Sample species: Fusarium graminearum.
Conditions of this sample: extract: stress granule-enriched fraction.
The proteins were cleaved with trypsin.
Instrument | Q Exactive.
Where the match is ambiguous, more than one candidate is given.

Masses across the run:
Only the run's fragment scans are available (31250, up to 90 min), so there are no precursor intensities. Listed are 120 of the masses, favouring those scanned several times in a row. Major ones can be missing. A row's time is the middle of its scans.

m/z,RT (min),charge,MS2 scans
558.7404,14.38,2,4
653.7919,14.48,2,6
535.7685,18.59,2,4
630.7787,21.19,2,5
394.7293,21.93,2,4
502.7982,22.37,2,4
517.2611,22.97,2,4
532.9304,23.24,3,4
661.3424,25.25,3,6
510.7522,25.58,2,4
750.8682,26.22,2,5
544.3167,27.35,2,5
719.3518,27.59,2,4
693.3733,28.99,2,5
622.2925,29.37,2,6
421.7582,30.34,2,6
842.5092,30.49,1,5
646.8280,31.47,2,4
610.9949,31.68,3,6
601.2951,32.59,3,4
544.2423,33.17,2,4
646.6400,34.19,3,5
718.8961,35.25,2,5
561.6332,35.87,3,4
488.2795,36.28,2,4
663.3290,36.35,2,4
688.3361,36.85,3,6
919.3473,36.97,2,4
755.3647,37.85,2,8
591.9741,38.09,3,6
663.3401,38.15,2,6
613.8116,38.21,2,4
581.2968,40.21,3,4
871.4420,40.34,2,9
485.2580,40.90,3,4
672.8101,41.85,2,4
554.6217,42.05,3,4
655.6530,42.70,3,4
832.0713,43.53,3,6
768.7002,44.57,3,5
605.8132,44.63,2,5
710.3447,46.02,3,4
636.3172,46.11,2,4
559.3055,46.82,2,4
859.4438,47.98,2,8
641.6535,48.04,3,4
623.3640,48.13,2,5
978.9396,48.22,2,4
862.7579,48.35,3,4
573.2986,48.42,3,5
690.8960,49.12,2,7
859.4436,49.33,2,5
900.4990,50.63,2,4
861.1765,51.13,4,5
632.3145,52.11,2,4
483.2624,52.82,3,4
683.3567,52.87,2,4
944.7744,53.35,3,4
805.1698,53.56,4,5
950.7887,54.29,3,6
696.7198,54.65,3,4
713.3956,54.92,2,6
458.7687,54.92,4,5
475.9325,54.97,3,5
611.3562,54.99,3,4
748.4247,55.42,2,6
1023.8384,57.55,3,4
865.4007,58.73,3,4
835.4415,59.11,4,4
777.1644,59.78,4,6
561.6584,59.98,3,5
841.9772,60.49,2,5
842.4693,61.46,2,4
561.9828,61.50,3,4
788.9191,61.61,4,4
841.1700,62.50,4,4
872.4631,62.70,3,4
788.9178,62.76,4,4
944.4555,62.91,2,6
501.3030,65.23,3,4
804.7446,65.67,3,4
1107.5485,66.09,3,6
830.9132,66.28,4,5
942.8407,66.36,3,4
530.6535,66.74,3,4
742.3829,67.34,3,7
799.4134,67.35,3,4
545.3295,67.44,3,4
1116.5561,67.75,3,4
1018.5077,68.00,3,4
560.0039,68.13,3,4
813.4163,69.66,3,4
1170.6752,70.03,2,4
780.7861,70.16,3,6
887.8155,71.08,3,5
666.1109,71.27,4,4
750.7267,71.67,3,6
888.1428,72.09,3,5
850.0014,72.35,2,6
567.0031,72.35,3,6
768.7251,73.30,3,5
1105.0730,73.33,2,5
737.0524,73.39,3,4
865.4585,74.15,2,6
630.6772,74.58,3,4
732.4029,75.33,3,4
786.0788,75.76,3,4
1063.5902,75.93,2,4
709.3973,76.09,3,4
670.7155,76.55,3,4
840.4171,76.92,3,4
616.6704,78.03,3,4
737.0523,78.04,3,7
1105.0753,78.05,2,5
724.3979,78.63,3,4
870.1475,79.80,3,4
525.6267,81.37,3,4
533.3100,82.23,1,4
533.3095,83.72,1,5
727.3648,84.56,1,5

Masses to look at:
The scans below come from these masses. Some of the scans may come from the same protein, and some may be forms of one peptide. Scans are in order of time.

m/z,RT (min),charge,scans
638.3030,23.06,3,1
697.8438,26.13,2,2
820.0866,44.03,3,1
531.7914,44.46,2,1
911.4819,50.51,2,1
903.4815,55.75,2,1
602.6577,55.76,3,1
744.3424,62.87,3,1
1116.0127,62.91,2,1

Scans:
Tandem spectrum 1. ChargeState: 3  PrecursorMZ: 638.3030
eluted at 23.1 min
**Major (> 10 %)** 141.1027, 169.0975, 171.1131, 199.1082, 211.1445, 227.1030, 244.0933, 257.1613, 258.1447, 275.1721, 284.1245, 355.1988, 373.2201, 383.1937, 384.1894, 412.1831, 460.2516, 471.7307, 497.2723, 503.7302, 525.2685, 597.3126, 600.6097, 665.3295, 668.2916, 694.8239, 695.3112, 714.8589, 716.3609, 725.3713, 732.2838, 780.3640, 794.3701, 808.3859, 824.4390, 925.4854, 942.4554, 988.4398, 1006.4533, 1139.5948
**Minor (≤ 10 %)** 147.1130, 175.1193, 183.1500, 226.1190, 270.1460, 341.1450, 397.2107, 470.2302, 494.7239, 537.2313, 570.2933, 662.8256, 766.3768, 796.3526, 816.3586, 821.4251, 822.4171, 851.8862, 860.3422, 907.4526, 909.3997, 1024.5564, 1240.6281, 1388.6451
Ion assignments: 147.1130 y(1) | 275.1721 y(2) | 537.2313 y(4) | 665.3295 y(5) | 780.3640 y(6) | 909.3997 y(7) | 1006.4533 y(8) | 503.7302 y(8)^2+ | 1388.6451 y(12) | 694.8239 y(12)^2+ | 816.3586 y(15)^2+ | 851.8862 y(16)^2+ | 600.6097 y(17)^3+ | 211.1445 b(2) | 397.2107 b(4) | 525.2685 b(6) | 808.3859 b(9) | 907.4526 b(10) | 257.1613 y(2)-H2O | 258.1447 y(2)-NH3 | 716.3609 y(6)-CH4SO | 942.4554 y(8)-CH4SO | 988.4398 y(8)-H2O | 471.7307 y(8)-CH4SO^2+ | 494.7239 y(8)-H2O^2+ | 662.8256 y(12)-CH4SO^2+ | 183.1500 a(2) | 497.2723 a(6) | 226.1190 int(GAP) | 244.0933 int(ADG) | 284.1245 int(PAD) | 341.1450 int(PADG) | 383.1937 int(PEGV) | 412.1831 int(PADGA) | 732.2838 int(PEDKM(ox)D)
What it could be:
* LPADGAPEGVPEDKM(ox)DQK [0.99]
From: Translation machinery-associated protein 20 (FUG_LOCUS133181, A0A2H3GEC1, Gibberella zeae)
Probable co-eluting peptide: TPAGGVSTTNVTVQHSPTR, 3+, precursor 637.33. Ions: 175.1193 y(1) | 199.1082 b(2) | 270.1460 b(3) | 373.2201 y(3) | 384.1894 b(5) | 460.2516 y(4) | 570.2933 b(7) | 597.3126 y(5) | 725.3713 y(6) | 824.4390 y(7) | 925.4854 y(8) | 1024.5564 y(9)

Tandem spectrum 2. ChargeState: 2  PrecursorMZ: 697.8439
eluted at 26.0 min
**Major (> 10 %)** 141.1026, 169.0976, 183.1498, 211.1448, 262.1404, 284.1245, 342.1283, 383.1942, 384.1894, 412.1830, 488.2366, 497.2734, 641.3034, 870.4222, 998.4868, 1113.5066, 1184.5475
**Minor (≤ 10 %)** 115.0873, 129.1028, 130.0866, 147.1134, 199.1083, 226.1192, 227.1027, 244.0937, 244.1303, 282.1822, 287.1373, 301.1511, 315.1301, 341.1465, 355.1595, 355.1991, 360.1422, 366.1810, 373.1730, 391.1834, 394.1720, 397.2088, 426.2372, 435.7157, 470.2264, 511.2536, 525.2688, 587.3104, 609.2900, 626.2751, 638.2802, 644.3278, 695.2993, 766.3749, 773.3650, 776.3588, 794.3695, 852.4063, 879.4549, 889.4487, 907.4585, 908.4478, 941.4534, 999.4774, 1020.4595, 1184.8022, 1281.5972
Compared with scan 1, the neutral mass is about 518.21 Da lighter. The peaks in common include that scan's b(2), b(4), b(6), b(10) and y(1). Shifted by that mass, divided by the ion's charge: scan 1's y(7) to 391.1834 (y(3) here), y(8) to 488.2366 (y(4) here), y(12) to 870.4222 (y(8) here), y(12)^2+ to 435.7157 (y(8)^2+ here).
Ion assignments: 147.1134 y(1) | 262.1404 y(2) | 391.1834 y(3) | 488.2366 y(4) | 587.3104 y(5) | 644.3278 y(6) | 773.3650 y(7) | 870.4222 y(8) | 435.7157 y(8)^2+ | 941.4534 y(9) | 998.4868 y(10) | 1113.5066 y(11) | 1184.5475 y(12) | 1281.5972 y(13) | 641.3034 y(13)^2+ | 211.1448 b(2) | 282.1822 b(3) | 397.2088 b(4) | 525.2688 b(6) | 907.4585 b(10) | 129.1028 y(1)-H2O | 130.0866 y(1)-NH3 | 244.1303 y(2)-H2O | 373.1730 y(3)-H2O | 470.2264 y(4)-H2O | 852.4063 y(8)-H2O | 889.4487 b(10)-H2O | 183.1498 a(2) | 497.2734 a(6) | 879.4549 a(10) | 141.1026 int(PA-CO) | 169.0976 int(PA) | 199.1083 int(PE-CO) | 226.1192 int(GAP) | 227.1027 int(PE) | 244.0937 int(ADG) | 284.1245 int(PAD) | 315.1301 int(ADGA) | 341.1465 int(PADG) | 342.1283 int(PED) | 355.1595 int(GAPE) | 383.1942 int(PEGV) | 412.1830 int(PADGA) | 609.2900 int(PEGVPE)
What it could be:
* LPADGAPEGVPEDK [0.99]
From: Translation machinery-associated protein 20 (FUG_LOCUS133181, A0A2H3GEC1, Gibberella zeae)

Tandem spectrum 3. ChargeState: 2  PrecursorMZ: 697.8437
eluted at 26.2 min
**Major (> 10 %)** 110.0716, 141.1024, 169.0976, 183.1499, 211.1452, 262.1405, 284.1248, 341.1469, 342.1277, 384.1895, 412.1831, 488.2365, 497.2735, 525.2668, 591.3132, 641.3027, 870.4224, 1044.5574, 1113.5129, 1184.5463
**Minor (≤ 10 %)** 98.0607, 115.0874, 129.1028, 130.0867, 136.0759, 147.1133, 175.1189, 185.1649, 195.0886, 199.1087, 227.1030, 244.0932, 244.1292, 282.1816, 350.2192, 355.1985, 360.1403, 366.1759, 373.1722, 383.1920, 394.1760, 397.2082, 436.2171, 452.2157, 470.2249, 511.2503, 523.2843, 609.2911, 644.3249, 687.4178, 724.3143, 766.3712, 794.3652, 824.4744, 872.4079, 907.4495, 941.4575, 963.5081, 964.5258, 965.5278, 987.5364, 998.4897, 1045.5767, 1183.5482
Same precursor as scan 2 and at about the same time. The peaks in common include that scan's y(4), y(6), y(8), y(9), y(10), y(11), y(12) and y(13)^2+.
Ion assignments: 147.1133 y(1) | 262.1405 y(2) | 488.2365 y(4) | 644.3249 y(6) | 870.4224 y(8) | 941.4575 y(9) | 998.4897 y(10) | 1113.5129 y(11) | 1184.5463 y(12) | 641.3027 y(13)^2+ | 211.1452 b(2) | 282.1816 b(3) | 397.2082 b(4) | 525.2668 b(6) | 907.4495 b(10) | 129.1028 y(1)-H2O | 130.0867 y(1)-NH3 | 244.1292 y(2)-H2O | 373.1722 y(3)-H2O | 470.2249 y(4)-H2O | 436.2171 b(5)-H2O | 183.1499 a(2) | 497.2735 a(6) | 141.1024 int(PA-CO) | 169.0976 int(PA) | 199.1087 int(PE-CO) | 227.1030 int(PE) | 244.0932 int(ADG) | 284.1248 int(PAD) | 341.1469 int(PADG) | 342.1277 int(PED) | 383.1920 int(PEGV) | 412.1831 int(PADGA) | 609.2911 int(PEGVPE)
What it could be:
* LPADGAPEGVPEDK [0.99]
From: Translation machinery-associated protein 20 (FUG_LOCUS133181, A0A2H3GEC1, Gibberella zeae)

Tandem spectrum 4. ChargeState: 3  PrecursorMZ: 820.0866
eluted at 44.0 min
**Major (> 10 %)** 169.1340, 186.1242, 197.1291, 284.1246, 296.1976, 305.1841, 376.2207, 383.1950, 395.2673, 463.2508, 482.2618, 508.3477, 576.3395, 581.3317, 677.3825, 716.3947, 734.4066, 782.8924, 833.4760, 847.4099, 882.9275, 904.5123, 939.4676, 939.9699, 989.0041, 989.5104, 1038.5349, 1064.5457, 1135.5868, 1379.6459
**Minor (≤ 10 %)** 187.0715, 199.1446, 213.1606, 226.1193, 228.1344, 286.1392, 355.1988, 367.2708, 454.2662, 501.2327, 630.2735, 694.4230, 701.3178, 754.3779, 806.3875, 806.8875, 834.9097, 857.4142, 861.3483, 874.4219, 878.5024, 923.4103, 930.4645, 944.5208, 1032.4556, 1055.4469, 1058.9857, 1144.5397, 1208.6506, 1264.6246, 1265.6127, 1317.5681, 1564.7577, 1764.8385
Ion assignments: 305.1841 y(3) | 376.2207 y(4) | 463.2508 y(5) | 576.3395 y(6) | 677.3825 y(7) | 734.4066 y(8) | 833.4760 y(9) | 904.5123 y(10) | 1064.5457 y(11) | 1135.5868 y(12) | 1264.6246 y(13) | 1379.6459 y(14) | 754.3779 y(15)^2+ | 1564.7577 y(16) | 782.8924 y(16)^2+ | 847.4099 y(17)^2+ | 1764.8385 y(18) | 882.9275 y(18)^2+ | 939.4676 y(19)^2+ | 989.0041 y(20)^2+ | 1038.5349 y(21)^2+ | 187.0715 b(2) | 284.1246 b(3) | 383.1950 b(4) | 482.2618 b(5) | 581.3317 b(6) | 694.4230 b(7) | 716.3947 y(8)-H2O | 874.4219 y(18)-NH3^2+ | 930.4645 y(19)-H2O^2+ | 989.5104 b(20)-H2O^2+ | 355.1988 a(4) | 454.2662 a(5) | 169.1340 int(PV-CO) | 186.1242 int(GK) | 197.1291 int(PV) | 199.1446 int(VV) | 213.1606 int(VI) | 228.1344 int(AVG) | 296.1976 int(PVV) | 395.2673 int(PVVV) | 508.3477 int(PVVVI) | 939.9699 y(19)^2+ iso1
What it could be:
* GEPVVVIAEGKDEAC(cam)AVGTLSAGTK [0.99]
From: Translation machinery-associated protein 20 (FUG_LOCUS133181, A0A2H3GEC1, Gibberella zeae)

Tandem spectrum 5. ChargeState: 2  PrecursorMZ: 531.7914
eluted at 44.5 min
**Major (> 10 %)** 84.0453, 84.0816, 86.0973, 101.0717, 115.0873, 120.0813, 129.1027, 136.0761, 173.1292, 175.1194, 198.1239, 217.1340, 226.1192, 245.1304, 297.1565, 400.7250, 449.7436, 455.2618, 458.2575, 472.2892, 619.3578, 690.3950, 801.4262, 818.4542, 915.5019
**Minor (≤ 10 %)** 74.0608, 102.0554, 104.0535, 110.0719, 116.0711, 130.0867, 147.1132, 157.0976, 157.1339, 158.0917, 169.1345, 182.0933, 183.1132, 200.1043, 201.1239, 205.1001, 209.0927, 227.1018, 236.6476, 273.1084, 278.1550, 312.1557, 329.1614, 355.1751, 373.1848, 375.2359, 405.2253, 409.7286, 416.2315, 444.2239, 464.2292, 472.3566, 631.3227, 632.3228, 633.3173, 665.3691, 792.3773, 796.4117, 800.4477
Ion assignments: 175.1194 y(1) | 375.2359 y(3) | 472.2892 y(4) | 236.6476 y(4)^2+ | 619.3578 y(5) | 690.3950 y(6) | 818.4542 y(7) | 409.7286 y(7)^2+ | 915.5019 y(8) | 458.2575 y(8)^2+ | 245.1304 b(2) | 373.1848 b(3) | 444.2239 b(4) | 158.0917 y(1)-NH3 | 455.2618 y(4)-NH3 | 800.4477 y(7)-H2O | 801.4262 y(7)-NH3 | 400.7250 y(7)-H2O^2+ | 449.7436 y(8)-NH3^2+ | 355.1751 b(3)-H2O | 217.1340 a(2) | 416.2315 a(4) | 173.1292 int(SI-CO) | 183.1132 int(SI-H2O) | 198.1239 int(PQ-CO) | 200.1043 int(QA) | 201.1239 int(SI) | 226.1192 int(PQ) | 297.1565 int(PQA) | 84.0453 imm(Q-NH3) | 86.0973 imm(L/I) | 101.0717 imm(Q) | 120.0813 imm(F)
What it could be:
* FPQAFPSIR [0.99]
From: Translation machinery-associated protein 20 (FUG_LOCUS133181, A0A2H3GEC1, Gibberella zeae)

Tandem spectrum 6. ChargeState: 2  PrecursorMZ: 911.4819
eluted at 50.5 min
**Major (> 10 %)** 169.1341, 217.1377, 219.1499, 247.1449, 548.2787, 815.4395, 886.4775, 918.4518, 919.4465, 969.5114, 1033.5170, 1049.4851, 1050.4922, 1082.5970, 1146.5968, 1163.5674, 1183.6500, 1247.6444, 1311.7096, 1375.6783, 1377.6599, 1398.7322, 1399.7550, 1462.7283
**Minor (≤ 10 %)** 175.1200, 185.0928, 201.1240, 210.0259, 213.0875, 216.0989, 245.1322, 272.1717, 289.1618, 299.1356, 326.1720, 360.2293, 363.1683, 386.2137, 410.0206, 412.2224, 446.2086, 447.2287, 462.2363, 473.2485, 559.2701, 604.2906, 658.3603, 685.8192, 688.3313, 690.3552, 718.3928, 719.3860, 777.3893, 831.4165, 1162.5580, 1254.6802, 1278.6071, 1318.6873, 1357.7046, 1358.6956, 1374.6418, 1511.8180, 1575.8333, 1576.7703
Ion assignments: 175.1200 y(1) | 289.1618 y(3) | 447.2287 y(5) | 548.2787 y(6) | 718.3928 y(8) | 815.4395 y(9) | 886.4775 y(10) | 1033.5170 y(11) | 1146.5968 y(12) | 1247.6444 y(13) | 1318.6873 y(14) | 1375.6783 y(15) | 1462.7283 y(16) | 1575.8333 y(17) | 247.1449 b(2) | 360.2293 b(3) | 969.5114 y(11)-CH4SO | 1082.5970 y(12)-CH4SO | 1183.6500 y(13)-CH4SO | 1254.6802 y(14)-CH4SO | 1311.7096 y(15)-CH4SO | 1358.6956 y(15)-NH3 | 1398.7322 y(16)-CH4SO | 1511.8180 y(17)-CH4SO | 658.3603 b(7)-H2O | 1357.7046 b(14)-H2O | 219.1499 a(2) | 201.1240 int(LS) | 216.0989 int(SGA)
What it could be:
* FVLSGATLM(ox)APGLTSAGGR [0.99]
From: Translation machinery-associated protein 20 (FUG_LOCUS133181, A0A2H3GEC1, Gibberella zeae)
Probable co-eluting peptide: LMSNPDLMSNLMSNPR, 2+, precursor 910.43. Ions: 245.1322 b(2) | 272.1717 y(2) | 386.2137 y(3) | 446.2086 b(4) | 473.2485 y(4) | 604.2906 y(5) | 831.4165 y(7) | 918.4518 y(8) | 1049.4851 y(9)

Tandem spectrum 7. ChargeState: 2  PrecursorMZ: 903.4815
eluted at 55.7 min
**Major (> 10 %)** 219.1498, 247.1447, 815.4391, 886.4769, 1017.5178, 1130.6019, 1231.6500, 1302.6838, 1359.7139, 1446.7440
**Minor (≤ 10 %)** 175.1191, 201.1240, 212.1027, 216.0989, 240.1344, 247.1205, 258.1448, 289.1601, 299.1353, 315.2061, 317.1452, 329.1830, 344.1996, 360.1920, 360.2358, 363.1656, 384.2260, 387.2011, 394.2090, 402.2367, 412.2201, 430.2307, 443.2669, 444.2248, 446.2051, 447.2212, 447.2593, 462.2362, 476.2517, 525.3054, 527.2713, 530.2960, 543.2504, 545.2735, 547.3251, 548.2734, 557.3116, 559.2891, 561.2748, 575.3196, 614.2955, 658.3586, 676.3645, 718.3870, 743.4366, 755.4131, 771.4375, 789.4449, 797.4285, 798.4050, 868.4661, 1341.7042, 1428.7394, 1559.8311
Against scan 6, this peptide measures about 16.00 Da lighter. Recurring here: scan 6's b(2), y(1), y(3), y(6), y(8), y(9) and y(10). Shifted by that mass: scan 6's y(11) to 1017.5178, y(12) to 1130.6019, y(13) to 1231.6500, y(14) to 1302.6838, y(17) to 1559.8311.
Ion assignments: 175.1191 y(1) | 289.1601 y(3) | 548.2734 y(6) | 718.3870 y(8) | 815.4391 y(9) | 886.4769 y(10) | 1017.5178 y(11) | 1130.6019 y(12) | 1231.6500 y(13) | 1302.6838 y(14) | 1559.8311 y(17) | 247.1447 b(2) | 447.2593 b(4) | 575.3196 b(6) | 676.3645 b(7) | 789.4449 b(8) | 1359.7139 b(14) | 1446.7440 b(15) | 797.4285 y(9)-H2O | 798.4050 y(9)-NH3 | 868.4661 y(10)-H2O | 557.3116 b(6)-H2O | 658.3586 b(7)-H2O | 771.4375 b(8)-H2O | 1341.7042 b(14)-H2O | 1428.7394 b(15)-H2O | 219.1498 a(2) | 547.3251 a(6) | 201.1240 int(LS) | 216.0989 int(SGA) | 240.1344 int(LSG-H2O) | 258.1448 int(LSG) | 317.1452 int(SGAT) | 329.1830 int(LSGA)
What it could be:
* FVLSGATLMAPGLTSAGGR [0.99]
From: Translation machinery-associated protein 20 (FUG_LOCUS133181, A0A2H3GEC1, Gibberella zeae)

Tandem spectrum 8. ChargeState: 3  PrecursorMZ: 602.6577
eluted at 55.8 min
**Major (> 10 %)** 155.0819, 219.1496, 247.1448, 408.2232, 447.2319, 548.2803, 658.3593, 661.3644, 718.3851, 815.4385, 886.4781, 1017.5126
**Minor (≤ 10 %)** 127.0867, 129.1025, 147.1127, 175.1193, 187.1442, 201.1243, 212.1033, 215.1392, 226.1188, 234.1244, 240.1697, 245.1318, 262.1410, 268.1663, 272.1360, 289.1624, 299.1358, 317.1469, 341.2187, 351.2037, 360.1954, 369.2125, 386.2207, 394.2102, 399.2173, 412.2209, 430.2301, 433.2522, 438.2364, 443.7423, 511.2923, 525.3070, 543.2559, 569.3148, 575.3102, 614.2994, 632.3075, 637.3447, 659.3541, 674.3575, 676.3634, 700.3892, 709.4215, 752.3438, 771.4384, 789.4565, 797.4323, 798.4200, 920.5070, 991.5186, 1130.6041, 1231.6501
Same neutral mass as scan 7, in a different charge state and at about the same time. The peaks in common include that scan's y(3), y(6), y(8), y(9), y(10), y(11), y(12) and y(13).
Ion assignments: 175.1193 y(1) | 289.1624 y(3) | 447.2319 y(5) | 548.2803 y(6) | 661.3644 y(7) | 718.3851 y(8) | 815.4385 y(9) | 408.2232 y(9)^2+ | 886.4781 y(10) | 443.7423 y(10)^2+ | 1017.5126 y(11) | 1130.6041 y(12) | 1231.6501 y(13) | 247.1448 b(2) | 676.3634 b(7) | 789.4565 b(8) | 272.1360 y(3)-NH3 | 797.4323 y(9)-H2O | 798.4200 y(9)-NH3 | 399.2173 y(9)-H2O^2+ | 658.3593 b(7)-H2O | 771.4384 b(8)-H2O | 219.1496 a(2) | 127.0867 int(PG-CO) | 155.0819 int(PG) | 187.1442 int(TL-CO) | 201.1243 int(LS) | 215.1392 int(TL) | 226.1188 int(APG) | 245.1318 int(LM) | 268.1663 int(PGL) | 317.1469 int(SGAT) | 369.2125 int(PGLT)
What it could be:
* FVLSGATLMAPGLTSAGGR [0.99]
From: Translation machinery-associated protein 20 (FUG_LOCUS133181, A0A2H3GEC1, Gibberella zeae)

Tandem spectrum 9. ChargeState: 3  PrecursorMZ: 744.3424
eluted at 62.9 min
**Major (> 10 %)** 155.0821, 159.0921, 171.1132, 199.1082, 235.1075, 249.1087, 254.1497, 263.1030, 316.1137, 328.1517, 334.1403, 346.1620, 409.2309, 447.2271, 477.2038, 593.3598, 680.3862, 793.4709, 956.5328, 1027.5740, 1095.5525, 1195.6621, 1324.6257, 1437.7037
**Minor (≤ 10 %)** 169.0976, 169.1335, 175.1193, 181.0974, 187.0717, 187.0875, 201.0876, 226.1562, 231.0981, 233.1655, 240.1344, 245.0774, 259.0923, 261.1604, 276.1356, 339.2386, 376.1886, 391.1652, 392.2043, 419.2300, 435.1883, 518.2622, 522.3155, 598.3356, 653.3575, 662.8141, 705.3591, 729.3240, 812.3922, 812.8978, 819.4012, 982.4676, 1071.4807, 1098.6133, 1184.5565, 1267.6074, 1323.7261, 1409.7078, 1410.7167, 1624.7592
Ion assignments: 249.1087 y(2) | 346.1620 y(3) | 477.2038 y(4) | 155.0821 b(2) | 254.1497 b(3) | 819.4012 b(8) | 982.4676 b(9) | 1095.5525 b(10) | 1267.6074 b(12) | 1324.6257 b(13) | 662.8141 b(13)^2+ | 1437.7037 b(14) | 812.3922 b(15)^2+ | 231.0981 y(2)-H2O | 328.1517 y(3)-H2O | 226.1562 a(3) | 1409.7078 a(14) | 316.1137 int(EDA) | 159.0921 imm(W) | 812.8978 b(15)^2+ iso1 | 1410.7167 a(14) iso1
What it could be:
* GPVIEDAHYLGDGLWMMPTE [0.99]
From: Translation machinery-associated protein 20 (FUG_LOCUS133181, A0A2H3GEC1, Gibberella zeae)
Probable co-eluting peptide: ADFLAEDFQPAAYLSALPHR, 3+, precursor 744.71. Ions: 175.1193 y(1) | 187.0717 b(2) | 334.1403 b(3) | 409.2309 y(3) | 447.2271 b(4) | 518.2622 b(5) | 522.3155 y(4) | 680.3862 y(6) | 793.4709 y(7) | 956.5328 y(8) | 1027.5740 y(9) | 1098.6133 y(10) | 1195.6621 y(11) | 1323.7261 y(12)

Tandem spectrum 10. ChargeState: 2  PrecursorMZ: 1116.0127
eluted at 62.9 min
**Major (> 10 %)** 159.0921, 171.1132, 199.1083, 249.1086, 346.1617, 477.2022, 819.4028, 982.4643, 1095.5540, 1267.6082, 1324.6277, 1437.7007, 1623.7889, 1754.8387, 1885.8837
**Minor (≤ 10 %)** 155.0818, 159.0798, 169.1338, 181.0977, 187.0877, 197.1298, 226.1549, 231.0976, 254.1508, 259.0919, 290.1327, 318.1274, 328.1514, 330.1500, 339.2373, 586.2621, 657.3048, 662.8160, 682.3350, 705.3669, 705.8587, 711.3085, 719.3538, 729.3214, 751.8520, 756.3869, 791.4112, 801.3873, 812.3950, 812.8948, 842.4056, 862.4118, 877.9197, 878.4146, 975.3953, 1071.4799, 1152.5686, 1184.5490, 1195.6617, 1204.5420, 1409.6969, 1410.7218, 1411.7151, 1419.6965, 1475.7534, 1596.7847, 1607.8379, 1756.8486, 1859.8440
The same neutral mass as scan 9, at another charge and at about the same time. The peaks in common include scan 9's b(12), b(13), b(13)^2+, b(14), b(15)^2+, y(2), y(3) and y(4).
Ion assignments: 249.1086 y(2) | 346.1617 y(3) | 477.2022 y(4) | 155.0818 b(2) | 254.1508 b(3) | 682.3350 b(7) | 819.4028 b(8) | 982.4643 b(9) | 1095.5540 b(10) | 1152.5686 b(11) | 1267.6082 b(12) | 1324.6277 b(13) | 662.8160 b(13)^2+ | 1437.7007 b(14) | 719.3538 b(14)^2+ | 1623.7889 b(15) | 812.3950 b(15)^2+ | 1754.8387 b(16) | 877.9197 b(16)^2+ | 1885.8837 b(17) | 231.0976 y(2)-H2O | 328.1514 y(3)-H2O | 801.3873 b(8)-H2O | 1419.6965 b(14)-H2O | 226.1549 a(3) | 791.4112 a(8) | 169.1338 int(PV-CO) | 171.1132 int(LG) | 181.0977 int(PT-H2O) | 197.1298 int(PV) | 199.1083 int(PT) | 290.1327 int(WM-CO) | 318.1274 int(WM) | 330.1500 int(MPT) | 159.0921 imm(W) | 812.8948 b(15)^2+ iso1 | 878.4146 b(16)^2+ iso1
What it could be:
* GPVIEDAHYLGDGLWMMPTE [0.99]
From: Translation machinery-associated protein 20 (FUG_LOCUS133181, A0A2H3GEC1, Gibberella zeae)

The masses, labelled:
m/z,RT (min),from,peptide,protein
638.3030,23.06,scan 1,LPADGAPEGVPEDKM(ox)DQK,Translation machinery-associated protein 20 (A0A2H3GEC1)
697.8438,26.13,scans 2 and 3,LPADGAPEGVPEDK,Translation machinery-associated protein 20 (A0A2H3GEC1)
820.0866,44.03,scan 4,GEPVVVIAEGKDEAC(cam)AVGTLSAGTK,Translation machinery-associated protein 20 (A0A2H3GEC1)
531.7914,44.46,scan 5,FPQAFPSIR,Translation machinery-associated protein 20 (A0A2H3GEC1)
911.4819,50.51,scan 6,FVLSGATLM(ox)APGLTSAGGR,Translation machinery-associated protein 20 (A0A2H3GEC1)
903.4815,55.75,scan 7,FVLSGATLMAPGLTSAGGR,Translation machinery-associated protein 20 (A0A2H3GEC1)
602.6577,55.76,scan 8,FVLSGATLMAPGLTSAGGR,Translation machinery-associated protein 20 (A0A2H3GEC1)
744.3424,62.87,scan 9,GPVIEDAHYLGDGLWMMPTE,Translation machinery-associated protein 20 (A0A2H3GEC1)
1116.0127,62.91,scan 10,GPVIEDAHYLGDGLWMMPTE,Translation machinery-associated protein 20 (A0A2H3GEC1)

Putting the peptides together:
- Scans 1, 2, 3, 4, 5, 6, 7, 8, 9 and 10: 6 peptides of Translation machinery-associated protein 20 (FUG_LOCUS133181, A0A2H3GEC1, Gibberella zeae). These scans cover residues 86-94, 102-138, 152-176 and 184-203 of its 203 residues.